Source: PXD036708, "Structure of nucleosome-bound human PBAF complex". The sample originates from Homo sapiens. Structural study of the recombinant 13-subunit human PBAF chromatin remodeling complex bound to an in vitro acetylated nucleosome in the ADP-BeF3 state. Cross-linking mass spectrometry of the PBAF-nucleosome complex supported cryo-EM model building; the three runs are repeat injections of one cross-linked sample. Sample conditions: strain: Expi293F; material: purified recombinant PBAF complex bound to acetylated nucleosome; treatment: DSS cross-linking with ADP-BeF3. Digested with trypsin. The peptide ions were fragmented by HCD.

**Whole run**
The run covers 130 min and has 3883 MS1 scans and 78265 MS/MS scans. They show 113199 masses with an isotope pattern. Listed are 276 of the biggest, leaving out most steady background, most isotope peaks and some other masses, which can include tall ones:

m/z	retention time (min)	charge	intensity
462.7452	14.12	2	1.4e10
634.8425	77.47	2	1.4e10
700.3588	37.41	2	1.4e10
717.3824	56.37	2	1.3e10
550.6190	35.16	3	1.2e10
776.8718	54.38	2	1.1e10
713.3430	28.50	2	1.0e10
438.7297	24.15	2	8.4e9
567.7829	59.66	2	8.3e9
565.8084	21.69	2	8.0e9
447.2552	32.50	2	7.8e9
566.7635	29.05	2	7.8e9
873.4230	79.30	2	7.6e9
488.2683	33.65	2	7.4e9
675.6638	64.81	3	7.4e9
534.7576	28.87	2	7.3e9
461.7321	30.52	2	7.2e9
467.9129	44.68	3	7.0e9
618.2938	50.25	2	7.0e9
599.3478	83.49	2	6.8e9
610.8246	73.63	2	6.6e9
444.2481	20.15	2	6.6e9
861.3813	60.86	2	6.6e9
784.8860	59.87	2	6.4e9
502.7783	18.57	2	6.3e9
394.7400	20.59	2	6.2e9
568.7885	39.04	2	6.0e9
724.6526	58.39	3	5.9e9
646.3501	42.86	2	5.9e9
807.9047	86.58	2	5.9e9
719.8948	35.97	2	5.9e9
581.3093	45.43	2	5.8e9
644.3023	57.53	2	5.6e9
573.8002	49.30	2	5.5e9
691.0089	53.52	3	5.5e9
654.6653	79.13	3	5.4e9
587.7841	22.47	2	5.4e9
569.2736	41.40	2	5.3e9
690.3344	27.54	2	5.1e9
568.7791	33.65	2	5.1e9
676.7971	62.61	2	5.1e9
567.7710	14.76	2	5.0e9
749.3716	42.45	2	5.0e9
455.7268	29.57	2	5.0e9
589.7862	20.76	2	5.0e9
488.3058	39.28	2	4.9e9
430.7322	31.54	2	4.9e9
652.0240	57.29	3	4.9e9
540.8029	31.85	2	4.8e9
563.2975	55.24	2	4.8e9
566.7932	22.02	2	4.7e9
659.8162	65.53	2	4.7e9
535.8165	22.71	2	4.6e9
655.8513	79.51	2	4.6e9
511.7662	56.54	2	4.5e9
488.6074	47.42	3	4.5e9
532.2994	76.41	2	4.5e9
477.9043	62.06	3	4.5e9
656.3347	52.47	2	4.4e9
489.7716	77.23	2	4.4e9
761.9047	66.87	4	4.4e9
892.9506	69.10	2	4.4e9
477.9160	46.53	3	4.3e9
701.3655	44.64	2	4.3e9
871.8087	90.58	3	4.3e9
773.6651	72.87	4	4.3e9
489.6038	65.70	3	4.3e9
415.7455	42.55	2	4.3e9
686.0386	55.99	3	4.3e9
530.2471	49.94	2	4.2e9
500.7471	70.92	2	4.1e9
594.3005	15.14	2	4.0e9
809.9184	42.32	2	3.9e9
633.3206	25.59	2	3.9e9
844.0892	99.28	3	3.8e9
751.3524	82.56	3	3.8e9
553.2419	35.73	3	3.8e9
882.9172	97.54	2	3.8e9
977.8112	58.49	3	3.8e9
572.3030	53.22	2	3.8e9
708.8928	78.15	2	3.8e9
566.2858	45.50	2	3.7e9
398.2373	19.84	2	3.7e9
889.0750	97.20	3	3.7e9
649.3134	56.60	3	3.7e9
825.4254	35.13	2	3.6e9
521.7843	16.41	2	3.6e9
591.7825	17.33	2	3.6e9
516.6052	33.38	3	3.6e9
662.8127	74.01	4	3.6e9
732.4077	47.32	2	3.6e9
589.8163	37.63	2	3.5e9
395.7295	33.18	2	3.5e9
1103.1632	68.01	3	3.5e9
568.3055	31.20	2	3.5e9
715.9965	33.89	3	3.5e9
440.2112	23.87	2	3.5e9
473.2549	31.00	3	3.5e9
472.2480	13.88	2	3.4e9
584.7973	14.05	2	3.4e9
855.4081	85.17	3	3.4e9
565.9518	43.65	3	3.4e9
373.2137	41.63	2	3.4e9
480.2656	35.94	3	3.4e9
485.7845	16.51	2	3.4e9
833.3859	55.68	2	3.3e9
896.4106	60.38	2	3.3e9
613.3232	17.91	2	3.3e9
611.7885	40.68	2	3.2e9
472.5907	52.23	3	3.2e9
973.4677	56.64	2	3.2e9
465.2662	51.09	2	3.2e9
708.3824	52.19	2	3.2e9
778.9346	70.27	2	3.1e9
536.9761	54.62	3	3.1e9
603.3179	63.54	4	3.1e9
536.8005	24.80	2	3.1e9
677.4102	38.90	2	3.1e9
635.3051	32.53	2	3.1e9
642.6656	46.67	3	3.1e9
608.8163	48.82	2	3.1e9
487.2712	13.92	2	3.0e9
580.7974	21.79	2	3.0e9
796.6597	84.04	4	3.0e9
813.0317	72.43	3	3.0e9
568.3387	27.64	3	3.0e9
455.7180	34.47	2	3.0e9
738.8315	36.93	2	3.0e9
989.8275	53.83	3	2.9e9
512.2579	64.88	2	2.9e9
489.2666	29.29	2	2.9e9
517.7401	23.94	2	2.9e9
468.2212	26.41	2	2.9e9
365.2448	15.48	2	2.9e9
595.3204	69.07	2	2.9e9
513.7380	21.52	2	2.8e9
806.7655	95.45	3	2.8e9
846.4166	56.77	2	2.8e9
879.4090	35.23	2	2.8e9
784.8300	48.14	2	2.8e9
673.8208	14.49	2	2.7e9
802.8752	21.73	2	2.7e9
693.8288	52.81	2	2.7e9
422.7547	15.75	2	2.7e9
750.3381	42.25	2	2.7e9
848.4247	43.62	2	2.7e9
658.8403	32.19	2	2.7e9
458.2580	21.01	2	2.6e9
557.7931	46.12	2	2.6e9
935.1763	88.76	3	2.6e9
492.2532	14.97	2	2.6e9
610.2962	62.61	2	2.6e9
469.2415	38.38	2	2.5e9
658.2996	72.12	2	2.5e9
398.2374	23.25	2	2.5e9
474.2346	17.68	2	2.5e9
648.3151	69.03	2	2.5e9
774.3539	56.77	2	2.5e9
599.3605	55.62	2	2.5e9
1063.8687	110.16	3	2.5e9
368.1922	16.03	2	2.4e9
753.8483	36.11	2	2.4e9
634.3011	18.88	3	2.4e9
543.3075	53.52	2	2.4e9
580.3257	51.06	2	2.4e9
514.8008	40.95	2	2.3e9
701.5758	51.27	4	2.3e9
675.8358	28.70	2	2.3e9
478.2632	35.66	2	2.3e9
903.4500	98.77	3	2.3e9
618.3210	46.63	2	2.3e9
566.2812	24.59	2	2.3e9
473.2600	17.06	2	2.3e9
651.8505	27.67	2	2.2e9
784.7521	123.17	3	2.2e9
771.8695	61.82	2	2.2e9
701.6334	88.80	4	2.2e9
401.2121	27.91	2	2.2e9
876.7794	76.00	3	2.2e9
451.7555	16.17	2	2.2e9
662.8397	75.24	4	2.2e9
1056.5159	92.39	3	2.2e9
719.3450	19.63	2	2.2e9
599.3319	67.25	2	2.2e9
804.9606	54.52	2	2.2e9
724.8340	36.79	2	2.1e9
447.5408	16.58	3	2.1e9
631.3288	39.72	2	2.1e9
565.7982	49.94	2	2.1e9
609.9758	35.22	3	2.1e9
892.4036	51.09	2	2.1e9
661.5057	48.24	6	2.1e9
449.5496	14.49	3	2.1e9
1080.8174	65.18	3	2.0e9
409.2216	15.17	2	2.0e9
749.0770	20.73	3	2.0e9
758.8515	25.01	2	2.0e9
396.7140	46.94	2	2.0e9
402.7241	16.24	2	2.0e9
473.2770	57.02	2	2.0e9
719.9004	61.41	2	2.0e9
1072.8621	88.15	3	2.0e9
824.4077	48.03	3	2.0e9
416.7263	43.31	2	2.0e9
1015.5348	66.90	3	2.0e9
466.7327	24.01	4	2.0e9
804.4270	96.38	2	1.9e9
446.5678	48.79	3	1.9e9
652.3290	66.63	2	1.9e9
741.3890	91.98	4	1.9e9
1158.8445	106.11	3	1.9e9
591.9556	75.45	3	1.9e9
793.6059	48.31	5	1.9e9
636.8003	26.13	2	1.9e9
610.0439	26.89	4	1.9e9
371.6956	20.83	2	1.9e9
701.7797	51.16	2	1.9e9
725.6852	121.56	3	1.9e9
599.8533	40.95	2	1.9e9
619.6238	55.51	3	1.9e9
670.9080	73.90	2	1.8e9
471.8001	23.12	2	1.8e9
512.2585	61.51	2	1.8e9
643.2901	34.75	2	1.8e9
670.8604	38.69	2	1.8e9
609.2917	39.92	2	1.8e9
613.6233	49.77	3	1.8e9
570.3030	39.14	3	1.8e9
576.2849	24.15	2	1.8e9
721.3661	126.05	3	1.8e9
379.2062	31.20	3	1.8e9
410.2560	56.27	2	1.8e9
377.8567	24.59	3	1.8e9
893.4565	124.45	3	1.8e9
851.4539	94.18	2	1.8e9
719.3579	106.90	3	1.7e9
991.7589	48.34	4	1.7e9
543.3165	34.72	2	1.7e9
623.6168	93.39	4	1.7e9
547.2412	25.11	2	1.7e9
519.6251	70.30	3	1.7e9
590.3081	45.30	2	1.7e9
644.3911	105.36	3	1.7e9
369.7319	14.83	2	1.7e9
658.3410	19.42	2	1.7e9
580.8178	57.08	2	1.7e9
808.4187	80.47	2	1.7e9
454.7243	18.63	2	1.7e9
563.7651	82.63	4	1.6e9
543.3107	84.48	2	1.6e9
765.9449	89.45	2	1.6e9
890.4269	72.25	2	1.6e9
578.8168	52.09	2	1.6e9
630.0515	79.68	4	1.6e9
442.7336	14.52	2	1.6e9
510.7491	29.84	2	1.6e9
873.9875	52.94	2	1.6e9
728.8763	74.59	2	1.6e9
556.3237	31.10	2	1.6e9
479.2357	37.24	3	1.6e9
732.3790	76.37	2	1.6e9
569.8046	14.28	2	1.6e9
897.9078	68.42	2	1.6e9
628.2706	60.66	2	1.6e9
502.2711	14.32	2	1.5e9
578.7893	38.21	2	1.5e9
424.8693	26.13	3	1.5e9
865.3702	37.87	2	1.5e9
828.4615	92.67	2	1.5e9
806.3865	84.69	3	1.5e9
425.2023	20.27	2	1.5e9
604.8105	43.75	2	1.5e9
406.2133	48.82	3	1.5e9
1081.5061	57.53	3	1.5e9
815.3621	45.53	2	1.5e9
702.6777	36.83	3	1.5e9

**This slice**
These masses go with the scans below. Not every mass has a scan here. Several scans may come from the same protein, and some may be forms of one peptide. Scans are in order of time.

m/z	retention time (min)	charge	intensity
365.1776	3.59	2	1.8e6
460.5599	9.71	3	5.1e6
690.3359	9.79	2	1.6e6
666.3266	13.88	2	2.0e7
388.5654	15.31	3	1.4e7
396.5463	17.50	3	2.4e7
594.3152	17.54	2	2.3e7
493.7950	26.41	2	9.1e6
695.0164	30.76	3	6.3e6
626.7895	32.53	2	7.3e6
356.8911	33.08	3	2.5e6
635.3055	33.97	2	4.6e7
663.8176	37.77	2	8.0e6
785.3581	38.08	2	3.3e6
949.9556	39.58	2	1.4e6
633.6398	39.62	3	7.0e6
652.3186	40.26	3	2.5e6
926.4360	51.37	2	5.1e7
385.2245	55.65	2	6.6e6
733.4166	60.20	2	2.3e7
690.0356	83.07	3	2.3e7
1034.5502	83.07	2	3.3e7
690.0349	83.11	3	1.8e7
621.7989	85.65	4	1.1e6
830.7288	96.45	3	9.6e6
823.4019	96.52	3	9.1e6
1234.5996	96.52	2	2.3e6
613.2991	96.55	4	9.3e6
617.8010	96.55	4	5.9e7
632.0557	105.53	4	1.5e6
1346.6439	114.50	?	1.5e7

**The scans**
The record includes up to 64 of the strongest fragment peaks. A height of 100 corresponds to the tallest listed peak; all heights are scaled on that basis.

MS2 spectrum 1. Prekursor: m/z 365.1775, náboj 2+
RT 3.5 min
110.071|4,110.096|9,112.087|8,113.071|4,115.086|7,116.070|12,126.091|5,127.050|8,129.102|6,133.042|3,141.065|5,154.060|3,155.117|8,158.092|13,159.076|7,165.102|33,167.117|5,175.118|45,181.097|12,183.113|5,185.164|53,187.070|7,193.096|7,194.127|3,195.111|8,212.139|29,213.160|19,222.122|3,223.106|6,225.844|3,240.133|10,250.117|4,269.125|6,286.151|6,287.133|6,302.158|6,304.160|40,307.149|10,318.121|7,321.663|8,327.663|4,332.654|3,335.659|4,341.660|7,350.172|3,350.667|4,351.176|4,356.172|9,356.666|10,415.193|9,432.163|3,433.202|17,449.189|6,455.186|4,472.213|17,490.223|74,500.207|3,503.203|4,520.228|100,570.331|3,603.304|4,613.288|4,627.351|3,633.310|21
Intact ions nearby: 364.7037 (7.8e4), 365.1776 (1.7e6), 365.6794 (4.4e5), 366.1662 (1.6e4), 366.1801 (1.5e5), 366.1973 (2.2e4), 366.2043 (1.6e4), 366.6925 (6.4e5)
Sequence: GS[Dehydrated]LGEER
Probability correct: 90%
Lower-ranked matches: -
Protein: Protein polybromo-1 (PBRM1, Q86U86) (or a close relative)
What each peak is:
ion	m/z
R-NH3 immonium	112.087
b2	127.050
internal-S[Dehydrated]L-CO	155.117
y1-NH3	158.092
internal-GE-CO	159.076
internal-S[Dehydrated]L-H2O	165.102
y1	175.118
internal-S[Dehydrated]L	183.113
internal-GE	187.070
a3	212.139
b3-H2O	222.122
b3	240.133
y2-H2O	286.151
y2-NH3	287.133
y5++	302.158
y2	304.160
y6-H2O++	327.663
precursor-H2O++	356.172
precursor-NH3++	356.666
y3-H2O	415.193
y3	433.202
y4-H2O	472.213
y4	490.223
y5	603.304

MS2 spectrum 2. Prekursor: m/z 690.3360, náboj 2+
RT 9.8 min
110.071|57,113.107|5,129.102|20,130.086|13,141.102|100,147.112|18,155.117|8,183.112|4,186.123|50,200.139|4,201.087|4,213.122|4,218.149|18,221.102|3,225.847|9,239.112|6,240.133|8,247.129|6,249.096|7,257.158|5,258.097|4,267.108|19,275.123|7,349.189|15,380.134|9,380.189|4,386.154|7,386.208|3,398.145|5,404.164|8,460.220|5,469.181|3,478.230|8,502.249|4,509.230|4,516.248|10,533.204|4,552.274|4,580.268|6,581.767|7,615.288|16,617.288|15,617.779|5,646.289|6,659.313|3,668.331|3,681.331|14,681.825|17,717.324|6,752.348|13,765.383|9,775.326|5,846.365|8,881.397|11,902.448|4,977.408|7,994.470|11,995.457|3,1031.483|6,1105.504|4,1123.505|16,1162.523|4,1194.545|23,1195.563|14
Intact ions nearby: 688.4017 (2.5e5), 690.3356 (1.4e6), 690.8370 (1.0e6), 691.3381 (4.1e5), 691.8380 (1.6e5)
Sequence: [Carbamidomethyl]-KAEIEHHEMAK
Probability correct: 50%
Lower-ranked matches: K[Carbamidomethyl]AEIEHHEMAK - 40%
Protein: Protein polybromo-1 (PBRM1, Q86U86)
What each peak is (best match):
ion	m/z
H immonium	110.071
y1-H2O	129.102
y1-NH3	130.086
y1	147.112
b1	186.123
y2-H2O	200.139
internal-AE	201.087
y2	218.149
internal-EH-CO	239.112
b2-NH3	240.133
internal-HH-CO	247.129
internal-EH-H2O	249.096
b2	257.158
internal-EH	267.108
internal-HH	275.123
y3	349.189
internal-HEM-H2O	380.134
internal-IEH	380.189
internal-EHH-H2O	386.154
internal-HEM	398.145
internal-EHH	404.164
y4-H2O	460.220
internal-HEMA	469.181
y4	478.230
internal-EIEH	509.230
b8++	516.248
internal-EHHE	533.204
b9++	581.767
y5	615.288
b10++	617.288
precursor-H2O++	681.331
precursor-NH3++	681.825
y6	752.348
b6	765.383
y7	881.397
b7	902.448
y8	994.470
b8	1031.483
y9-H2O	1105.504
y9	1123.505
b9	1162.523
y10	1194.545

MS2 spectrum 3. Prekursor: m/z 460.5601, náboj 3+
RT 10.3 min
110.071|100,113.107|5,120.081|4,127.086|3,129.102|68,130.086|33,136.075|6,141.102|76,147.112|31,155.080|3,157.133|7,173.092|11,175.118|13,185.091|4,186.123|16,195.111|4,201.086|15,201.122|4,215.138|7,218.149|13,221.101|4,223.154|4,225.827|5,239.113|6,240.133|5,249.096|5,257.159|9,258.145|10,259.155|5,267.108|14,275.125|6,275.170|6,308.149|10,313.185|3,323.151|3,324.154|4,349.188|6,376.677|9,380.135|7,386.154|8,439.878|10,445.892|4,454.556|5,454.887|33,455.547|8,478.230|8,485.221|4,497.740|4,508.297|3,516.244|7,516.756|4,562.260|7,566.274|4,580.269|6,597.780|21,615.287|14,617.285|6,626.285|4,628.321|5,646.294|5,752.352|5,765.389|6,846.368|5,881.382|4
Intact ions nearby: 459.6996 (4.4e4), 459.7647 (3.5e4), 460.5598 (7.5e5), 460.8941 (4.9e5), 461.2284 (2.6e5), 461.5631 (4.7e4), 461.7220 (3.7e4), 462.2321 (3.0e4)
Sequence: [Carbamidomethyl]-KAEIEHHEMAK
Probability correct: 45%
Lower-ranked matches: K[Carbamidomethyl]AEIEHHEMAK - 45%
Protein: Protein polybromo-1 (PBRM1, Q86U86)
What each peak is (best match):
ion	m/z
H immonium	110.071
b2-H2O++	120.081
y1-H2O	129.102
y1-NH3	130.086
y1	147.112
internal-AE-CO	173.092
b3-NH3++	185.091
b1	186.123
internal-AE	201.086
y2-NH3	201.122
y2	218.149
internal-EH-CO	239.113
b2-NH3	240.133
internal-EH-H2O	249.096
b2	257.159
internal-EH	267.108
internal-HH	275.125
y5++	308.149
y3	349.188
y6++	376.677
precursor-H2O+++	454.556
precursor-NH3+++	454.887
y4	478.230
y8++	497.740
b8++	516.244
y9++	562.260
y10++	597.780
y5	615.287
b10++	617.285
b5	628.321
y6	752.352
b6	765.389
y7	881.382

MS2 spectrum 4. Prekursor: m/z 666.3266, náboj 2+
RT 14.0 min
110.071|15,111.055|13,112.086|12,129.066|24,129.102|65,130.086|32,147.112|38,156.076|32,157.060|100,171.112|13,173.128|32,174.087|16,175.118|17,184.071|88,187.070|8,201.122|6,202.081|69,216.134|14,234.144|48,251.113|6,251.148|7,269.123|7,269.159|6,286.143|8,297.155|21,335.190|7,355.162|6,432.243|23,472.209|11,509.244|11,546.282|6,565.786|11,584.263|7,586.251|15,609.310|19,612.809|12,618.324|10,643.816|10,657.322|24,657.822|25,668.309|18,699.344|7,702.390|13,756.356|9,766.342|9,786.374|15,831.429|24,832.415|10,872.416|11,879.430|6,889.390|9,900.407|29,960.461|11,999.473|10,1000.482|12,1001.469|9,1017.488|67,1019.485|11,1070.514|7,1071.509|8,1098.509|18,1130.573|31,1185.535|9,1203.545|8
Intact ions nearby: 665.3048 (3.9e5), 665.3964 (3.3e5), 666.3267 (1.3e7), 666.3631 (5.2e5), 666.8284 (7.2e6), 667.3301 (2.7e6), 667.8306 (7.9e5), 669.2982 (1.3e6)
Sequence: [Carbamidomethyl]-GSLGEERNPTSK
Probability correct: 90%
Lower-ranked matches: -
Protein: Protein polybromo-1 (PBRM1, Q86U86)
What each peak is:
ion	m/z
R-NH3 immonium	112.086
y1-H2O	129.102
y1-NH3	130.086
y1	147.112
internal-LG	171.112
internal-SL-CO	173.128
a2	174.087
b2-H2O	184.071
internal-GE	187.070
internal-SL	201.122
b2	202.081
y2-H2O	216.134
y2	234.144
b3-H2O	297.155
y3	335.190
y4	432.243
internal-GEER	472.209
y9++	509.244
y5	546.282
y10++	565.786
b11-H2O++	584.263
y11++	609.310
precursor-H2O++	657.322
precursor-NH3++	657.822
y6	702.390
b7	786.374
y7	831.429
a8	872.416
b8	900.407
y8	960.461
y9-H2O	999.473
y9-NH3	1000.482
y9	1017.488
a10	1070.514
a10 M+1	1071.509
b10	1098.509
y10	1130.573
b11	1185.535

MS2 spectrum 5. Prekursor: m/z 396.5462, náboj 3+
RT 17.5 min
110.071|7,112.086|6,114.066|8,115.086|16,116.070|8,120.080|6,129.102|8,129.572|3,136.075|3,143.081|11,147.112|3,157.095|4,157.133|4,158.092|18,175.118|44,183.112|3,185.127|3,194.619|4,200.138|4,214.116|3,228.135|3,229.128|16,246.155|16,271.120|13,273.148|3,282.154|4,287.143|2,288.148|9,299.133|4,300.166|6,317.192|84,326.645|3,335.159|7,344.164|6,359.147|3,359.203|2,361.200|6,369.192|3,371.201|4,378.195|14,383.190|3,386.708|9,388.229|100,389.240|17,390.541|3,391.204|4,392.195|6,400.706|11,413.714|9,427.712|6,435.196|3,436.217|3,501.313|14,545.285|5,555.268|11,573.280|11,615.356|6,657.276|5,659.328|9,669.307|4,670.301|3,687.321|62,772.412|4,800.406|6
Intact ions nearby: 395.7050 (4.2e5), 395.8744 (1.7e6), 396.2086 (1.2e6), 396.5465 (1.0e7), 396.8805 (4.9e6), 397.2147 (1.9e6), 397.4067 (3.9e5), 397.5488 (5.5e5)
Sequence: MRTPSNLAAAR
Probability correct: 99%
Lower-ranked matches: -
Protein: Protein polybromo-1 (PBRM1, Q86U86)
What each peak is:
ion	m/z
R-NH3 immonium	112.086
internal-AA-CO	115.086
internal-AA	143.081
internal-LA-CO	157.133
y1-NH3	158.092
y1	175.118
internal-LA	185.127
y4++	194.619
internal-NL-CO	200.138
internal-AAA	214.116
internal-NL	228.135
y2-NH3	229.128
y2	246.155
b2-NH3	271.120
b5++	287.143
b2	288.148
internal-PSN	299.133
y3-NH3	300.166
y3	317.192
b6-H2O++	335.159
b6++	344.164
a3	361.200
y4-NH3	371.201
y4	388.229
precursor-H2O+++	390.541
b7-NH3++	392.195
b7++	400.706
b8-NH3++	427.712
y5	501.313
a5	545.285
b5-H2O	555.268
b5	573.280
y6	615.356
a6	659.328
b6-H2O	669.307
b6-NH3	670.301
b6	687.321
a7	772.412
b7	800.406

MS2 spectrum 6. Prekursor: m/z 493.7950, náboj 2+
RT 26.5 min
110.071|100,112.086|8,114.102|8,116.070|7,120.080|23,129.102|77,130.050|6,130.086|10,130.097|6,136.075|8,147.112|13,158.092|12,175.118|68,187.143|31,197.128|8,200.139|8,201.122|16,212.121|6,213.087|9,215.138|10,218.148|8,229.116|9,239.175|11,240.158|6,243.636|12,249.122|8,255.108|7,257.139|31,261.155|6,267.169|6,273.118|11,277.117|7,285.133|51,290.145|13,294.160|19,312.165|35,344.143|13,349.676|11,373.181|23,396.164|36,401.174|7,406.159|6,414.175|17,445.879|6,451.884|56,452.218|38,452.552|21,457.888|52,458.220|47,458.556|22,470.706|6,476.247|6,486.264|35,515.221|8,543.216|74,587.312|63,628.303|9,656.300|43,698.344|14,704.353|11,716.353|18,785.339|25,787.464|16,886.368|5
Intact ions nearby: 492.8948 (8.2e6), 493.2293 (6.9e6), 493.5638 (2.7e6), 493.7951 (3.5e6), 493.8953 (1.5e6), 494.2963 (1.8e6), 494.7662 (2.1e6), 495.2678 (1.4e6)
Sequence: no confident match

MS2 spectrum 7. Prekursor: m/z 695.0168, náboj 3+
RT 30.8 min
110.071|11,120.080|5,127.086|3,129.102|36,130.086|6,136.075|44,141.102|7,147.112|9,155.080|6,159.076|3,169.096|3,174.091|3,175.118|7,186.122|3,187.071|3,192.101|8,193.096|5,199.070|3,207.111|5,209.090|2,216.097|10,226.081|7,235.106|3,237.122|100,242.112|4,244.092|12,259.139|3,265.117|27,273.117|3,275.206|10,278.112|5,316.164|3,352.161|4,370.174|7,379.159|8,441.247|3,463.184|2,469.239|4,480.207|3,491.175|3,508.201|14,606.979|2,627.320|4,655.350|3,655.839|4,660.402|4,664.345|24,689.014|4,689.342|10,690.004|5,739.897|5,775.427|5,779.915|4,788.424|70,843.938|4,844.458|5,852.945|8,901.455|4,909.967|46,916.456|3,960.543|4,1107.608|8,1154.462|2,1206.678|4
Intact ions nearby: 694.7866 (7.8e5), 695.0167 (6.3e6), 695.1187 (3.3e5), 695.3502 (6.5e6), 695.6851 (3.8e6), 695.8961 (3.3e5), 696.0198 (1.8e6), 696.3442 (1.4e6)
Sequence: TYNEPGSQVFK[Carbamidomethyl]DANSIKK
Probability correct: 90%
Lower-ranked matches: -
Protein: Protein polybromo-1 (PBRM1, Q86U86)
What each peak is:
ion	m/z
F immonium	120.080
internal-PG-CO	127.086
y1-H2O	129.102
y1-NH3	130.086
Y immonium	136.075
y1	147.112
internal-PG	155.080
internal-DA-CO	159.076
internal-DA	187.071
internal-SQ	216.097
internal-NE-H2O	226.081
a2	237.122
internal-PGS	242.112
internal-NE	244.092
b2	265.117
internal-GSQ	273.117
y2	275.206
internal-YN	278.112
b3	379.159
internal-PGSQV	469.239
a4	480.207
b4-NH3	491.175
b4	508.201
y16+++	606.979
y6	660.402
precursor-H2O+++	689.014
precursor-NH3+++	689.342
y13++	739.897
y7	775.427
y14-NH3++	779.915
y14++	788.424
y15-H2O++	843.938
y15++	852.945
y16-NH3++	901.455
y16++	909.967
y8	960.543
y9	1107.608
y10	1206.678

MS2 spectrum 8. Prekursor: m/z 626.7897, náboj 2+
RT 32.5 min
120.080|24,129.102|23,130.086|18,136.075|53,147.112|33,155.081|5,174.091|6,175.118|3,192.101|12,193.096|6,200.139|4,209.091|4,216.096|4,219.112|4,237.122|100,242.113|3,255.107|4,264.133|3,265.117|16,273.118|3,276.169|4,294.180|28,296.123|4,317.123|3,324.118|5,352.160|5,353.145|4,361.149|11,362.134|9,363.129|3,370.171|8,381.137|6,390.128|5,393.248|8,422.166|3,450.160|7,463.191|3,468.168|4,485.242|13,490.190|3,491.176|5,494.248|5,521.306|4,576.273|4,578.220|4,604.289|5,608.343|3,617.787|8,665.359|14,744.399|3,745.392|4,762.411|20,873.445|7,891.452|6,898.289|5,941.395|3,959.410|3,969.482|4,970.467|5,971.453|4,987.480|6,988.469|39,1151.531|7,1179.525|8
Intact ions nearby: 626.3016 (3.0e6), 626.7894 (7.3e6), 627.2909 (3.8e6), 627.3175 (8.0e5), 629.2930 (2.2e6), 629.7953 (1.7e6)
Sequence: TYN[Ammonia-loss]EPGSQVFK
Probability correct: 90%
Lower-ranked matches: -
Protein: Protein polybromo-1 (PBRM1, Q86U86)
What each peak is:
ion	m/z
F immonium	120.080
y1-H2O	129.102
y1-NH3	130.086
Y immonium	136.075
y1	147.112
internal-PG	155.081
internal-SQ	216.096
a2	237.122
internal-PGS	242.113
internal-GSQ-H2O	255.107
b2	265.117
internal-GSQ	273.118
y2-H2O	276.169
y2	294.180
internal-N[Ammonia-loss]EP	324.118
b3	362.134
internal-PGSQ	370.171
internal-N[Ammonia-loss]EPG	381.137
internal-YN[Ammonia-loss]E	390.128
y3	393.248
b4	491.176
y4	521.306
y10++	576.273
y5	608.343
precursor-H2O++	617.787
y6	665.359
y7-H2O	744.399
y7	762.411
y8-H2O	873.445
y8	891.452
b9-H2O	941.395
b9	959.410
y9-H2O	970.467
y9	988.469
y10	1151.531

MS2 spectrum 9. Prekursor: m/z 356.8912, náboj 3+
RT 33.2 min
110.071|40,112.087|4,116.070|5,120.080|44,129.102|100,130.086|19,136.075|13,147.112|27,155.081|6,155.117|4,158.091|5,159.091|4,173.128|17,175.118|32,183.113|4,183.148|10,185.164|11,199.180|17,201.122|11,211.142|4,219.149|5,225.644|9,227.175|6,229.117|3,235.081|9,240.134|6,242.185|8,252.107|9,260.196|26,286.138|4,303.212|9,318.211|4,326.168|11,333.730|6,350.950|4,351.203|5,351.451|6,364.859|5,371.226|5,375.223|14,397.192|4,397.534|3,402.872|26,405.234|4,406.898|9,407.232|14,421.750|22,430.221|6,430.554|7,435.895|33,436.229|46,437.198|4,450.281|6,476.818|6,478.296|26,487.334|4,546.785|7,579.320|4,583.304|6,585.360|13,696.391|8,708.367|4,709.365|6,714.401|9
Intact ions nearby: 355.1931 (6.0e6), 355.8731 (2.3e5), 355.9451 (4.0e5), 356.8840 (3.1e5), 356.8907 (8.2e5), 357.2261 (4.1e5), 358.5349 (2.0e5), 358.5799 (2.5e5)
Sequence: IIKEPIDLK
Probability correct: 99%
Lower-ranked matches: -
Protein: Protein polybromo-1 (PBRM1, Q86U86)
What each peak is:
ion	m/z
y1-H2O	129.102
y1-NH3	130.086
y1	147.112
a2	199.180
b2	227.175
y2-H2O	242.185
y2	260.196
internal-PID	326.168
internal-IKE	371.226
y3	375.223
y7++	421.750
y8++	478.296
y5	585.360
y6-H2O	696.391
y6	714.401

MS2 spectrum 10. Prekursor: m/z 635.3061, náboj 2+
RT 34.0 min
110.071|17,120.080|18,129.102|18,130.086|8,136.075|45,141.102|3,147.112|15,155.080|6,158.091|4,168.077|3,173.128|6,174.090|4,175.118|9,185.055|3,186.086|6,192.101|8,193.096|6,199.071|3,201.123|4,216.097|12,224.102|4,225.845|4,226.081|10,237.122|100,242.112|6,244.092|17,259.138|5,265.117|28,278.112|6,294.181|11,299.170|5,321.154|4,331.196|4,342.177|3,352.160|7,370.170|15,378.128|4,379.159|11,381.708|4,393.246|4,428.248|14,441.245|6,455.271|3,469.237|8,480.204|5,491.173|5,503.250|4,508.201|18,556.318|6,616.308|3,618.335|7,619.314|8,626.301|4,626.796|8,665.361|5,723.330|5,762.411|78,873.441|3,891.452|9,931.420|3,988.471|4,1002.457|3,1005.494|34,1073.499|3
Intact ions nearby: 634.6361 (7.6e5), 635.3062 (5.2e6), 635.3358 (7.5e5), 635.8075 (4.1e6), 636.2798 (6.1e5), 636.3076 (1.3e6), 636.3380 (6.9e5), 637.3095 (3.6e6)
Against scan 8, this peptide measures about 17.03 Da heavier. Shared peaks include that scan's b2, y1, y2, y3, y6, y7 and y8. Shifted by that mass: that scan's b3 to 379.159, b4 to 508.201, y9 to 1005.494.
Sequence: TYNEPGSQVFK
Probability correct: 99%
Lower-ranked matches: -
Protein: Protein polybromo-1 (PBRM1, Q86U86)
What each peak is:
ion	m/z
F immonium	120.080
y1-H2O	129.102
y1-NH3	130.086
Y immonium	136.075
y1	147.112
internal-PG	155.080
internal-SQ	216.097
internal-PGS-H2O	224.102
internal-NE-H2O	226.081
a2	237.122
internal-PGS	242.112
internal-NE	244.092
b2	265.117
internal-YN	278.112
y2	294.181
internal-PGSQ	370.170
b3	379.159
y7++	381.708
y3	393.246
internal-PGSQV	469.237
a4	480.204
b4-NH3	491.173
y9++	503.250
b4	508.201
internal-PGSQVF	616.308
precursor-H2O++	626.301
precursor-NH3++	626.796
y6	665.361
y7	762.411
y8-H2O	873.441
y8	891.452
y9-NH3	988.471
y9	1005.494

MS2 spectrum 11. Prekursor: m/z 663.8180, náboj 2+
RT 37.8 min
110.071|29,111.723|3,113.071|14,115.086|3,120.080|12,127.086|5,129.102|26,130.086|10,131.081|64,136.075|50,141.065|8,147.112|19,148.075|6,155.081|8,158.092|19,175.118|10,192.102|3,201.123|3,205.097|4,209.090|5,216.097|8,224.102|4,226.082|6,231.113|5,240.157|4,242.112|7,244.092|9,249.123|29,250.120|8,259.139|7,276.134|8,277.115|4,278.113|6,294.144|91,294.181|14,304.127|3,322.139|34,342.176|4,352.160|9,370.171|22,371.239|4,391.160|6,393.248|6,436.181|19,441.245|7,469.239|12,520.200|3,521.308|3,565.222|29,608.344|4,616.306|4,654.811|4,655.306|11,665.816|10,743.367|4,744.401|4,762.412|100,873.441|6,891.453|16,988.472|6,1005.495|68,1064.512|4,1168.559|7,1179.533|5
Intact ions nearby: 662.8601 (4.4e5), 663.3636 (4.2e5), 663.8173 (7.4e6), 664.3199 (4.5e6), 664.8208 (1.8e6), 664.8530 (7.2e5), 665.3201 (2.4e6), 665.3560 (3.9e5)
Against scan 10, the neutral mass is about 57.02 Da heavier. Recurring here: scan 10's y1, y2, y3, y7, y8 and y9. Moved by the same mass: scan 10's b2 to 322.139, b3 to 436.181, b4 to 565.222.
Sequence: [Carbamidomethyl]-TYNEPGSQVFK
Probability correct: 85%
Lower-ranked matches: -
Protein: Protein polybromo-1 (PBRM1, Q86U86)
What each peak is:
ion	m/z
F immonium	120.080
internal-PG-CO	127.086
y1-H2O	129.102
y1-NH3	130.086
a1	131.081
Y immonium	136.075
y1	147.112
internal-PG	155.081
internal-SQ	216.097
internal-PGS-H2O	224.102
internal-NE-H2O	226.082
internal-PGS	242.112
internal-NE	244.092
internal-YN	278.113
a2	294.144
y2	294.181
b2-H2O	304.127
b2	322.139
internal-PGSQ	370.171
y3	393.248
b3	436.181
internal-PGSQV	469.239
y4	521.308
b4	565.222
y5	608.344
internal-PGSQVF	616.306
precursor-H2O++	654.811
precursor-NH3++	655.306
y7-H2O	744.401
y7	762.412
y8-H2O	873.441
y8	891.453
y9-NH3	988.472
y9	1005.495
y10	1168.559

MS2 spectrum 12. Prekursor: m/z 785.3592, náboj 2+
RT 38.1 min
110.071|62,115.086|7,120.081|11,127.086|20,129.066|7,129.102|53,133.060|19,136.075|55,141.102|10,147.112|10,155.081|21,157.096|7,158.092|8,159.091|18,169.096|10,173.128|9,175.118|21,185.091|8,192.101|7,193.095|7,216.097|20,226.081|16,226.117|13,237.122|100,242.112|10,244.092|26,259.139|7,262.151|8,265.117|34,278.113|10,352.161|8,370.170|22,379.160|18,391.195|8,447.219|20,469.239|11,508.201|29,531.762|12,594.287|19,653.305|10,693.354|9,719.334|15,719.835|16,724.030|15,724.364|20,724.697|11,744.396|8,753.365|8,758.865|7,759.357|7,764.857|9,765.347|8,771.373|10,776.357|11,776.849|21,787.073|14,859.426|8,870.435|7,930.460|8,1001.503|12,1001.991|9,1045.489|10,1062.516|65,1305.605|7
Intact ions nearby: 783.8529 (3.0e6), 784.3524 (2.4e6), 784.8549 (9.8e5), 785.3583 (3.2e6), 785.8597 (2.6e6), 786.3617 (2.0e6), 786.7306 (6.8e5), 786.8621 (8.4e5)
Compared with scan 10, this peptide measures about 300.11 Da heavier. Recurring here: scan 10's b2, b3 and b4. Shifted by that mass, divided by the ion's charge: that scan's y1 to 447.219 (y4 here), y2 to 594.287 (y5 here), y3 to 693.354 (y6 here), y7 to 1062.516 (y10 here), y7++ to 531.762 (y10++ here).
Sequence: TYNEPGSQVFKDAN
Probability correct: 99%
Lower-ranked matches: -
Protein: Protein polybromo-1 (PBRM1, Q86U86)
What each peak is:
ion	m/z
F immonium	120.081
internal-PG-CO	127.086
y1	133.060
Y immonium	136.075
internal-PG	155.081
internal-SQ	216.097
internal-NE-H2O	226.081
a2	237.122
internal-PGS	242.112
internal-NE	244.092
b2	265.117
internal-YN	278.113
internal-PGSQ	370.170
b3	379.160
internal-FKD	391.195
y4	447.219
internal-PGSQV	469.239
b4	508.201
y10++	531.762
y5	594.287
y12++	653.305
y6	693.354
b13++	719.334
b13++ M+1	719.835
precursor-H2O++	776.357
precursor-NH3++	776.849
y10-NH3	1045.489
y10	1062.516
y12	1305.605

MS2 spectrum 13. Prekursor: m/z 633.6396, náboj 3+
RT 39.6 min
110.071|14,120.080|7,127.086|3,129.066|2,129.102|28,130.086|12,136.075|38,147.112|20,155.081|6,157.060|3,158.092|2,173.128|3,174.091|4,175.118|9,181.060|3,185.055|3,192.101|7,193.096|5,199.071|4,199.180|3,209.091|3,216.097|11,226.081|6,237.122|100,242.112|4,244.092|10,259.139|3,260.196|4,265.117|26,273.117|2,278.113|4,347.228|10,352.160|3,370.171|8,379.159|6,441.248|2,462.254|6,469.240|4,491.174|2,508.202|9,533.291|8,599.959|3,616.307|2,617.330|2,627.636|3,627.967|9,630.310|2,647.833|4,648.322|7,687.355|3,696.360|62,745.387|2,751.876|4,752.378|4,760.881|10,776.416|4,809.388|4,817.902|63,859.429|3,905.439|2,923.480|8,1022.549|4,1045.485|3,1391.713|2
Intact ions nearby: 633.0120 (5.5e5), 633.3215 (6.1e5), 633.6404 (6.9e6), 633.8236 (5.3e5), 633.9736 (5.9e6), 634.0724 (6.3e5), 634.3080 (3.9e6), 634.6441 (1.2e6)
Compared with scan 7, the neutral mass is about 184.13 Da lighter. Recurring here: scan 7's b2, b3, b4 and y1. Moved by the same mass, divided by the ion's charge: scan 7's y8 to 776.416 (y7 here), y9 to 923.480 (y8 here), y10 to 1022.549 (y9 here), y13++ to 647.833 (y12++ here), y14++ to 696.360 (y13++ here).
Sequence: TYNEPGSQVFKDAN[Deamidated]SIK
Probability correct: 99%
Lower-ranked matches: -
Protein: Protein polybromo-1 (PBRM1, Q86U86)
What each peak is:
ion	m/z
F immonium	120.080
internal-PG-CO	127.086
y1-H2O	129.102
y1-NH3	130.086
Y immonium	136.075
y1	147.112
internal-PG	155.081
internal-SQ	216.097
internal-NE-H2O	226.081
a2	237.122
internal-PGS	242.112
internal-NE	244.092
y2	260.196
b2	265.117
internal-GSQ	273.117
internal-YN	278.113
y3	347.228
internal-PGSQ	370.171
b3	379.159
y4	462.254
internal-PGSQV	469.240
b4-NH3	491.174
b4	508.202
y5	533.291
y16+++	599.959
internal-PGSQVF	616.307
precursor-H2O+++	627.636
precursor-NH3+++	627.967
y6-H2O	630.310
y12++	647.833
y6	648.322
y13-H2O++	687.355
y13++	696.360
y14-H2O++	751.876
y14-H2O++ M+1	752.378
y14++	760.881
y7	776.416
y15-NH3++	809.388
y15++	817.902
y8	923.480
y9	1022.549
y13	1391.713

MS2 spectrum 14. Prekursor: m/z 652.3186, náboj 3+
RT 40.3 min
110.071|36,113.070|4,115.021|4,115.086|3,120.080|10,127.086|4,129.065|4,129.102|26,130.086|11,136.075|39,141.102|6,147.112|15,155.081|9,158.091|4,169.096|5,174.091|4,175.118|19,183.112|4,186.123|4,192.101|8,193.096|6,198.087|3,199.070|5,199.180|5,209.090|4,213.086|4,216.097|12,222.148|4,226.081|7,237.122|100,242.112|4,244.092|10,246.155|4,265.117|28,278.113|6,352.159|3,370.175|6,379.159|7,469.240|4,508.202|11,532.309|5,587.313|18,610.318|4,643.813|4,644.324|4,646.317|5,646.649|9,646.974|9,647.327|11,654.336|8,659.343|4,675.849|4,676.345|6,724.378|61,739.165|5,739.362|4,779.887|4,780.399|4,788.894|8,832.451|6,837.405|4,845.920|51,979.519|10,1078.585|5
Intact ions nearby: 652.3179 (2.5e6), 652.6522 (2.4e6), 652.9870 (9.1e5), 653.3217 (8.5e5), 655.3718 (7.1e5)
Compared with scan 13, this peptide measures about 56.04 Da heavier. The peaks in common include scan 13's b2, b3, b4 and y1. Moved by the same mass, divided by the ion's charge: scan 13's y7 to 832.451, y8 to 979.519, y9 to 1078.585, y12++ to 675.849, y13++ to 724.378.
Sequence: TYNEPGSQVFK[Carbamidomethyl]DANSIK
Probability correct: 90%
Lower-ranked matches: -
Protein: Protein polybromo-1 (PBRM1, Q86U86)
What each peak is:
ion	m/z
F immonium	120.080
internal-PG-CO	127.086
y1-H2O	129.102
y1-NH3	130.086
Y immonium	136.075
y1	147.112
internal-PG	155.081
internal-SQ-H2O	198.087
internal-SQ	216.097
internal-NE-H2O	226.081
a2	237.122
internal-PGS	242.112
internal-NE	244.092
b2	265.117
internal-YN	278.113
b3	379.159
internal-PGSQV	469.240
b4	508.202
y5	532.309
precursor-H2O+++	646.317
precursor-NH3+++	646.649
y6	647.327
y12++	675.849
y12++ M+1	676.345
y13++	724.378
y14-H2O++	779.887
y14++	788.894
y7	832.451
y15-NH3++	837.405
y15++	845.920
y8	979.519
y9	1078.585

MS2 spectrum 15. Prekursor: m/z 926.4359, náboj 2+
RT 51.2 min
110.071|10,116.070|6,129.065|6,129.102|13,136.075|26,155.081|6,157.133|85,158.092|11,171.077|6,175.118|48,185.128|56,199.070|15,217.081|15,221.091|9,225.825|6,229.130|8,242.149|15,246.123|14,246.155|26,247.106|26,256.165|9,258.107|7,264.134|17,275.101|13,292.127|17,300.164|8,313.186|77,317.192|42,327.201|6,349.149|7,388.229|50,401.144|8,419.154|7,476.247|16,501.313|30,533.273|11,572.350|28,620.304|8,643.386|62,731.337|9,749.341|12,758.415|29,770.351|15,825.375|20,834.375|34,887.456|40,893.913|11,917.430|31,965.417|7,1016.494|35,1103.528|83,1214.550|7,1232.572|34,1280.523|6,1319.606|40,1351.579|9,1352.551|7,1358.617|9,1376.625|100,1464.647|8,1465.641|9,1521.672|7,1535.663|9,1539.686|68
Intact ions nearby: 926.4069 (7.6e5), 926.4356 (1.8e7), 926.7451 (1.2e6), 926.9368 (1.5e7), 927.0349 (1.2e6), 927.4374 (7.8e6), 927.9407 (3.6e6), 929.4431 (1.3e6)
Sequence: ALQYGSESEEDAALAAAR
Probability correct: 99%
Lower-ranked matches: -
Protein: Protein polybromo-1 (PBRM1, Q86U86)
What each peak is:
ion	m/z
Y immonium	136.075
a2	157.133
y1-NH3	158.092
y1	175.118
b2	185.128
internal-SE-H2O	199.070
internal-SE	217.081
internal-YG	221.091
y2-NH3	229.130
internal-LQ	242.149
y2	246.155
internal-AAL	256.165
internal-DAA	258.107
internal-QY-CO	264.134
internal-QY	292.127
y3-NH3	300.164
b3	313.186
y3	317.192
internal-AALA	327.201
internal-QYG	349.149
y4	388.229
b4	476.247
y5	501.313
b5	533.273
y6	572.350
b6	620.304
y7	643.386
b7-H2O	731.337
b7	749.341
y8	758.415
y15++	770.351
y16-H2O++	825.375
y16++	834.375
y9	887.456
precursor-H2O++	917.430
b9	965.417
y10	1016.494
y11	1103.528
y12-H2O	1214.550
y12	1232.572
b12	1280.523
y13	1319.606
y14-H2O	1358.617
y14	1376.625
b14	1464.647
b14 M+1	1465.641
y15-H2O	1521.672
y15	1539.686

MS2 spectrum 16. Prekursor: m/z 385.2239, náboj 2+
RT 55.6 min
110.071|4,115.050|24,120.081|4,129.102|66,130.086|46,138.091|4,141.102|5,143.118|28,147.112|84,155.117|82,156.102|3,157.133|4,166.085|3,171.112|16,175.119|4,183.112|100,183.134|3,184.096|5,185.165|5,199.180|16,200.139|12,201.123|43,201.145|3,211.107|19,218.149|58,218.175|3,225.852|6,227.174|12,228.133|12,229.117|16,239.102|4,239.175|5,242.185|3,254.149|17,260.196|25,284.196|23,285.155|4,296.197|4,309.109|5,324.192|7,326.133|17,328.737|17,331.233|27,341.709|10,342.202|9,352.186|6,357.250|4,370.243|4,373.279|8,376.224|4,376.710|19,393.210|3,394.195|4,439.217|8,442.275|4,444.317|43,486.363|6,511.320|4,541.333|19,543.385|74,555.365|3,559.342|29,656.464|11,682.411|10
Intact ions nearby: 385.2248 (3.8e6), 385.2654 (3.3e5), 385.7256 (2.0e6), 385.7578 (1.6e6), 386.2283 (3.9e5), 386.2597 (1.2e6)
Sequence: D[Dehydrated]IDLLAK
Probability correct: 75%
Lower-ranked matches: DID[Dehydrated]LLAK - 15%
Protein: Protein polybromo-1 (PBRM1, Q86U86)
What each peak is (best match):
ion	m/z
y1-H2O	129.102
y1-NH3	130.086
y1	147.112
a2	183.112
internal-LL-CO	199.180
y2-H2O	200.139
y2-NH3	201.123
b2	211.107
y2	218.149
internal-LL	227.174
internal-ID	229.117
b3	326.133
y3	331.233
internal-IDL	342.202
precursor-NH3++	376.710
b4	439.217
y4	444.317
y5-H2O	541.333
y5	559.342

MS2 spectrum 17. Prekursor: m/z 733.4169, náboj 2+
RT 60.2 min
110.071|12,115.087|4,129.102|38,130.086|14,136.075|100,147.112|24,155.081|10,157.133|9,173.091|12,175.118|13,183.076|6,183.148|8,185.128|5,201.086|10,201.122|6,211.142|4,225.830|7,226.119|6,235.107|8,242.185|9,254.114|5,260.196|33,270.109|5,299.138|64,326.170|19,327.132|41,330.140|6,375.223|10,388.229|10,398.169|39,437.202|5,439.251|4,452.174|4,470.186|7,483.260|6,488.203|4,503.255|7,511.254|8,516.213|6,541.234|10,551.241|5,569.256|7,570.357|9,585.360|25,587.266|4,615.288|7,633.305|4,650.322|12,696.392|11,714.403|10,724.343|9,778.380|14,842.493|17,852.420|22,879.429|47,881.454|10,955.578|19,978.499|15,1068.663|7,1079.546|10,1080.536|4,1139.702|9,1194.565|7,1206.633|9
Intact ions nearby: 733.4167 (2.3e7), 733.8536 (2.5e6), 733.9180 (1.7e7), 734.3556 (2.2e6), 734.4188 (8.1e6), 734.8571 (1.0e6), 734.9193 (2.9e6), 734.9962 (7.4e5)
Compared with scan 9, the neutral mass is about 397.17 Da heavier. Shared peaks include scan 9's y1, y2, y3, y5 and y6.
Sequence: YYAIIKEPIDLK
Probability correct: 99%
Lower-ranked matches: -
Protein: Protein polybromo-1 (PBRM1, Q86U86)
What each peak is:
ion	m/z
y1-H2O	129.102
y1-NH3	130.086
Y immonium	136.075
y1	147.112
internal-AI-CO	157.133
internal-PI-CO	183.148
internal-AI	185.128
internal-PI	211.142
internal-YA	235.107
y2-H2O	242.185
y2	260.196
a2	299.138
internal-PID	326.170
b2	327.132
y3	375.223
b3	398.169
internal-PIDL	439.251
a4	483.260
b4	511.254
y10++	570.357
y5	585.360
y6-H2O	696.392
y6	714.403
y7	842.493
y8	955.578
y9	1068.663
y10	1139.702
b10	1206.633

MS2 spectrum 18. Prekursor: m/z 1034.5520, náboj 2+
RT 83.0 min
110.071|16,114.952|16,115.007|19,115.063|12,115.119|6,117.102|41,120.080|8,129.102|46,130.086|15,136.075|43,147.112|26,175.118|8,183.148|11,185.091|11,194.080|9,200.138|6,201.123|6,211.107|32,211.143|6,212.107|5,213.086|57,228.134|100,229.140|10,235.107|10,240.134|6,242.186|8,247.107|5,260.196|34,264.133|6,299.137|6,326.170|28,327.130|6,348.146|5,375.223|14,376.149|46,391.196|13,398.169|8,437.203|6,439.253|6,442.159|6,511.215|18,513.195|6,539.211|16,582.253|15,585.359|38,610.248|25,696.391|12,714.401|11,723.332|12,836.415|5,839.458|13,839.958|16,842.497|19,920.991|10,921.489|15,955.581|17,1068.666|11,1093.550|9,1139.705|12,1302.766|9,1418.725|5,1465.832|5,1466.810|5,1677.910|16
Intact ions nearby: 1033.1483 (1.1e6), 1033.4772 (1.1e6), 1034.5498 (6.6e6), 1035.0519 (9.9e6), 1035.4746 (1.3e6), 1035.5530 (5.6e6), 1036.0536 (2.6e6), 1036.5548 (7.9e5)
Compared with scan 17, the neutral mass is about 602.27 Da heavier. Shared peaks include scan 17's y2, y3, y5, y6, y7, y8, y9 and y10.
Sequence: VQYPDYYAIIKEPIDLK
Probability correct: 99%
Lower-ranked matches: -
Protein: Protein polybromo-1 (PBRM1, Q86U86)
What each peak is:
ion	m/z
y1-H2O	129.102
y1-NH3	130.086
Y immonium	136.075
y1	147.112
internal-PI-CO	183.148
internal-PD-CO	185.091
a2	200.138
b2-NH3	211.107
internal-PI	211.143
internal-PD	213.086
b2	228.134
internal-YA	235.107
y2-H2O	242.186
y2	260.196
internal-PID	326.170
y3	375.223
internal-YPD	376.149
b3	391.196
internal-YYA	398.169
internal-PIDL	439.253
internal-DYY	442.159
internal-DYYA	513.195
internal-YPDY	539.211
y5	585.359
internal-PDYYA	610.248
y6-H2O	696.391
y6	714.401
internal-PDYYAI	723.332
y14++	839.458
y14++ M+1	839.958
y7	842.497
y15++	920.991
y15++ M+1	921.489
y8	955.581
y9	1068.666
y10	1139.705
y11	1302.766
y12	1465.832
y14	1677.910

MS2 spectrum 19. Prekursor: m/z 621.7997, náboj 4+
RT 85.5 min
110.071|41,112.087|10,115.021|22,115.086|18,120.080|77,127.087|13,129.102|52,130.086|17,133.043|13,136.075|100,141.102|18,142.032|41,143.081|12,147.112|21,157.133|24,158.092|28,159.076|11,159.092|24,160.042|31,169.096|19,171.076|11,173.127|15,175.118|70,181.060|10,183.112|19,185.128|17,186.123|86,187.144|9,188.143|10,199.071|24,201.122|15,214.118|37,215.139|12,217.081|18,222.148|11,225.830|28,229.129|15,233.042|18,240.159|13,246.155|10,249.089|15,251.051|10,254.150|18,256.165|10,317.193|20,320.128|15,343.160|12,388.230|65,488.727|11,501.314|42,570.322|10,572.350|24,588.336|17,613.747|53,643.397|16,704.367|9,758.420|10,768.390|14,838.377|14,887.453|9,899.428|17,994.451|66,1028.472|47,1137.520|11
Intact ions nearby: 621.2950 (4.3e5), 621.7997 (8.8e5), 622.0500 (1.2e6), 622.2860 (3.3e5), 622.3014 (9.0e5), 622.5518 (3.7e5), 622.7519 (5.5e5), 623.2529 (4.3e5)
Against scan 15, the neutral mass is about 632.31 Da heavier. The peaks in common include scan 15's y2, y3, y4, y5, y6, y7, y8 and y9.
Sequence: LSAITM[Oxidation]ALQYGSESEEDAALAAAR
Probability correct: 90%
Lower-ranked matches: -
Protein: Protein polybromo-1 (PBRM1, Q86U86)
What each peak is:
ion	m/z
R-NH3 immonium	112.087
Y immonium	136.075
y1-NH3	158.092
a2	173.127
y1	175.118
b2-H2O	183.112
b2	201.122
internal-AAA	214.118
y2-NH3	229.129
y2	246.155
b3-H2O	254.150
internal-AAL	256.165
y3	317.193
internal-TM[Oxidation]A	320.128
y4	388.230
y5	501.314
y6	572.350
y7	643.397
b7	704.367
y8	758.420
y9	887.453

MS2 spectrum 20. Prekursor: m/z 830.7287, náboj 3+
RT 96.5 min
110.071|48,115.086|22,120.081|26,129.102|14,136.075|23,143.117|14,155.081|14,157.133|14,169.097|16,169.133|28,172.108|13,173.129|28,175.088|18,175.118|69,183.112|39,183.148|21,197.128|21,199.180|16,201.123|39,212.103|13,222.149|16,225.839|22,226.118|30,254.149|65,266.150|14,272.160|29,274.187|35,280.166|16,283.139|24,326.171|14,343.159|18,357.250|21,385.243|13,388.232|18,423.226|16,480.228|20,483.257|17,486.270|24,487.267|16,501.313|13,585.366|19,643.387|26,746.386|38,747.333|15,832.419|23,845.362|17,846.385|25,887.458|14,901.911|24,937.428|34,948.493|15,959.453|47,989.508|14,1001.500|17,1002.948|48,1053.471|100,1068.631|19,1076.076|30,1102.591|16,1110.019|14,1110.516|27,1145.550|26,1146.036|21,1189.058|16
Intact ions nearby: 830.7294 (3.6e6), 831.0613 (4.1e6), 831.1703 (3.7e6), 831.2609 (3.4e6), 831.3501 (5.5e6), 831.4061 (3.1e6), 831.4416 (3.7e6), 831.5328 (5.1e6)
Compared with scan 19, this peptide measures about 5.99 Da heavier. Recurring here: scan 19's b2, y1, y4, y5, y7 and y9.
Sequence: LSAITMALQYGSESEEDAALAAAR + a sodium ion in place of a proton (+21.982 Da) (site open)
Probability correct: 90%
Lower-ranked matches: -
Protein: Protein polybromo-1 (PBRM1, Q86U86)
What each peak is:
ion	m/z
Y immonium	136.075
a2	173.129
y1	175.118
b2-H2O	183.112
b2	201.123
b3-H2O	254.149
b3	272.160
a4	357.250
b4	385.243
y4	388.232
y5	501.313
y7	643.387
y16++	845.362
y9	887.458
y17++	901.911
y18++	937.428
y19++	1002.948
y20++	1053.471
y21++	1110.019
y21++ M+1	1110.516
y23++	1189.058

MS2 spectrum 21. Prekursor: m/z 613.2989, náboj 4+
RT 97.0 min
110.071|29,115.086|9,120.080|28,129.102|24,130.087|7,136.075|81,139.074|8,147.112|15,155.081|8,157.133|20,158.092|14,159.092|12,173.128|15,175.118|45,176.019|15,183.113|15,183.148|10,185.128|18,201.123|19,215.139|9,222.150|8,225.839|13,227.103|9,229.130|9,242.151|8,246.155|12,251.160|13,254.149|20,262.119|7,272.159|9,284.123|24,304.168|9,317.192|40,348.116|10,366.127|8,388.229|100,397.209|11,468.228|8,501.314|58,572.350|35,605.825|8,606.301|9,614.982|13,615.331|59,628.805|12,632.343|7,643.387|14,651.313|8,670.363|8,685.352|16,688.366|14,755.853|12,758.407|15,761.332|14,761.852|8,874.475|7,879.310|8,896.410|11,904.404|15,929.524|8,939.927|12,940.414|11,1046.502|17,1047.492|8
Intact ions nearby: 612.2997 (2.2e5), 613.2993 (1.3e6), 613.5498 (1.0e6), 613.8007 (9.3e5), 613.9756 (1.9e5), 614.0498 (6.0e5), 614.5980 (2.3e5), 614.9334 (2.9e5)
Sequence: LSAITMALQYGS[Dehydrated]ESEEDAALAAAR
Probability correct: 25%
Lower-ranked matches: LSAITMALQYGSES[Dehydrated]EEDAALAAAR - 20%; LSAITMALQYGSE[Dehydrated]SEEDAALAAAR - 15%; LSAITMALQYGSESE[Dehydrated]EDAALAAAR - 15%
Protein: Protein polybromo-1 (PBRM1, Q86U86), if the peptide is right
What each peak is (best match):
ion	m/z
Y immonium	136.075
internal-AI-CO	157.133
y1-NH3	158.092
a2	173.128
y1	175.118
b2-H2O	183.113
internal-AI	185.128
b2	201.123
internal-IT	215.139
y2-NH3	229.130
internal-LQ	242.151
y2	246.155
y5++	251.160
b3-H2O	254.149
b3	272.159
y3	317.192
y4	388.229
y5	501.314
y6	572.350
y7	643.387
b7-H2O	670.363
b7	688.366
y8	758.407
y15++	761.332

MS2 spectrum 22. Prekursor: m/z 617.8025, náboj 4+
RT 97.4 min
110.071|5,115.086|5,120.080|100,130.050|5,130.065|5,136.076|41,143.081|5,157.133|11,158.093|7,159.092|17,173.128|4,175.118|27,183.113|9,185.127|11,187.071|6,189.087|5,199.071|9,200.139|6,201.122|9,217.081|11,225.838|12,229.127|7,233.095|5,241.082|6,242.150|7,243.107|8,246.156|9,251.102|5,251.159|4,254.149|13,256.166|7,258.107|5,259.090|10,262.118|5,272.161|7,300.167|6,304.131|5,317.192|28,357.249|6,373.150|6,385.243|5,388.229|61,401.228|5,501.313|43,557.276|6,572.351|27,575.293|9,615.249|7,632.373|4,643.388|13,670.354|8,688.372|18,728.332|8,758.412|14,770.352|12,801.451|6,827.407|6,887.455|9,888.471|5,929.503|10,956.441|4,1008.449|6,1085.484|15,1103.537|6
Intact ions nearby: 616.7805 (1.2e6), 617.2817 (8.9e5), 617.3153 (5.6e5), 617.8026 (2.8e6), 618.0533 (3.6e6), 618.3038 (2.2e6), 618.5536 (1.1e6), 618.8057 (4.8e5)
Compared with scan 19, this peptide measures about 15.99 Da lighter. Recurring here: scan 19's y2, y3, y4, y5, y6, y7, y8 and y9. Moved by the same mass: scan 19's b7 to 688.372.
Sequence: LSAITMALQYGSESEEDAALAAAR
Probability correct: 99%
Lower-ranked matches: -
Protein: Protein polybromo-1 (PBRM1, Q86U86)
What each peak is:
ion	m/z
internal-AA-CO	115.086
Y immonium	136.076
internal-AA	143.081
internal-AI-CO	157.133
y1-NH3	158.093
a2	173.128
y1	175.118
b2-H2O	183.113
internal-AI	185.127
internal-DA	187.071
internal-SE-CO	189.087
internal-SE-H2O	199.071
b2	201.122
internal-SE	217.081
y2-NH3	229.127
internal-TM	233.095
internal-EE-H2O	241.082
internal-LQ	242.150
y2	246.156
y5++	251.159
b3-H2O	254.149
internal-AAL	256.166
internal-DAA	258.107
internal-EE	259.090
b3	272.161
y3-NH3	300.167
internal-TMA	304.131
y3	317.192
a4	357.249
b4	385.243
y4	388.229
y5	501.313
y6	572.351
y7	643.388
b7-H2O	670.354
b7	688.372
y8	758.412
y15++	770.352
b8	801.451
y9	887.455
b9	929.503
y11	1103.537

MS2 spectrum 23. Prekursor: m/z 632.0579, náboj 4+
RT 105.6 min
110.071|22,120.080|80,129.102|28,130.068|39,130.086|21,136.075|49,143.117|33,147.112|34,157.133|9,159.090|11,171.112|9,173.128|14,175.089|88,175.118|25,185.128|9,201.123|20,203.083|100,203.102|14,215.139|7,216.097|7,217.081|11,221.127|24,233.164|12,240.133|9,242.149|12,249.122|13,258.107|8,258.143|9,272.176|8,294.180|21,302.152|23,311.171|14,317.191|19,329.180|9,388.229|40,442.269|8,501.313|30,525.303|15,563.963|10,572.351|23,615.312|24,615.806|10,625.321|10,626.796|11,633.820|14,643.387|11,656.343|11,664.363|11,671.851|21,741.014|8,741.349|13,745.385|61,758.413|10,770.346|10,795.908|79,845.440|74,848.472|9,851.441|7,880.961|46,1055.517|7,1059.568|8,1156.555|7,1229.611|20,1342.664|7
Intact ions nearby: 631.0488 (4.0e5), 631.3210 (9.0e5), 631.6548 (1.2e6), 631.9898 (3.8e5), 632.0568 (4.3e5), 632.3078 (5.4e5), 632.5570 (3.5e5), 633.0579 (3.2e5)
Relative to scan 22, the neutral mass is about 57.02 Da heavier. Recurring here: that scan's y1, y3, y4, y5, y6, y7, y8 and y15++. Moved by the same mass: that scan's b2 to 258.143, b3 to 329.180, b4 to 442.269, b7 to 745.385.
Sequence: [Carbamidomethyl]-LSAITMALQYGSESEEDAALAAAR
Probability correct: 85%
Lower-ranked matches: -
Protein: Protein polybromo-1 (PBRM1, Q86U86)
What each peak is:
ion	m/z
Y immonium	136.075
a1	143.117
b1	171.112
y1	175.118
b2-H2O	240.133
internal-DAA	258.107
b2	258.143
b3-H2O	311.171
y3	317.191
b3	329.180
y4	388.229
b4	442.269
y5	501.313
b5-H2O	525.303
y6	572.351
y7	643.387
b6-H2O	656.343
b7	745.385
y8	758.413
y15++	770.346

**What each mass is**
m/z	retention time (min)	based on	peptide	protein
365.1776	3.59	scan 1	GS[Dehydrated]LGEER	PBRM1 (or a close relative)
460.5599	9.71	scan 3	[Carbamidomethyl]-KAEIEHHEMAK (site uncertain)	PBRM1
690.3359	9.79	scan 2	[Carbamidomethyl]-KAEIEHHEMAK (site uncertain)	PBRM1
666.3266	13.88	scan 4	[Carbamidomethyl]-GSLGEERNPTSK	PBRM1
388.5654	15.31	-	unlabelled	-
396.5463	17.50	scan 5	MRTPSNLAAAR	PBRM1
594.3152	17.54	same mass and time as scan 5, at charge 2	MRTPSNLAAAR	PBRM1
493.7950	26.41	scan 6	unlabelled	-
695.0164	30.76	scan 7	TYNEPGSQVFK[Carbamidomethyl]DANSIKK	PBRM1
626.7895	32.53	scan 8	TYN[Ammonia-loss]EPGSQVFK	PBRM1
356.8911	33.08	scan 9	IIKEPIDLK	PBRM1
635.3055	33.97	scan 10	TYNEPGSQVFK	PBRM1
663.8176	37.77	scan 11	[Carbamidomethyl]-TYNEPGSQVFK	PBRM1
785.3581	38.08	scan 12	TYNEPGSQVFKDAN	PBRM1
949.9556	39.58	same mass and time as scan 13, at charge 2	TYNEPGSQVFKDAN[Deamidated]SIK	PBRM1
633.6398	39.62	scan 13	TYNEPGSQVFKDAN[Deamidated]SIK	PBRM1
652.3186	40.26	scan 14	TYNEPGSQVFK[Carbamidomethyl]DANSIK	PBRM1
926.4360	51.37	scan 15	ALQYGSESEEDAALAAAR	PBRM1
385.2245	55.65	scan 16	D[Dehydrated]IDLLAK (site uncertain)	PBRM1
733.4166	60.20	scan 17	YYAIIKEPIDLK	PBRM1
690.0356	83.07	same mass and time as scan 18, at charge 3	VQYPDYYAIIKEPIDLK	PBRM1
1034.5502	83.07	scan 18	VQYPDYYAIIKEPIDLK	PBRM1
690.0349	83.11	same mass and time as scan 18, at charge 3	VQYPDYYAIIKEPIDLK	PBRM1
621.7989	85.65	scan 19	LSAITM[Oxidation]ALQYGSESEEDAALAAAR	PBRM1
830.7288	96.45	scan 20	LSAITMALQYGSESEEDAALAAAR with a sodium ion in place of a proton (+21.982 Da) (unlocalised)	PBRM1
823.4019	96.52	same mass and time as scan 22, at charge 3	LSAITMALQYGSESEEDAALAAAR	PBRM1
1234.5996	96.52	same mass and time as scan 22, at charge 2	LSAITMALQYGSESEEDAALAAAR	PBRM1
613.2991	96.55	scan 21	LSAITMALQYGS[Dehydrated]ESEEDAALAAAR (only a guess)	PBRM1, if the peptide is right
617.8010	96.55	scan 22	LSAITMALQYGSESEEDAALAAAR	PBRM1
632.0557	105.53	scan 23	[Carbamidomethyl]-LSAITMALQYGSESEEDAALAAAR	PBRM1
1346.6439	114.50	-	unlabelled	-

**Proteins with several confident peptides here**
- Scans 1, 2, 3, 4, 5, 7, 8, 9, 10, 11, 12, 13, 14, 15, 16, 17, 18, 19, 20, 22 and 23: 14 peptides of Protein polybromo-1 (PBRM1, Q86U86). These scans cover residues 215-231, 251-257, 261-278, 284-294, 299-309, 318-329 and 342-365 of its 1689 residues. 1 of the peptides could also come from a close relative. Scan 21 may belong here too.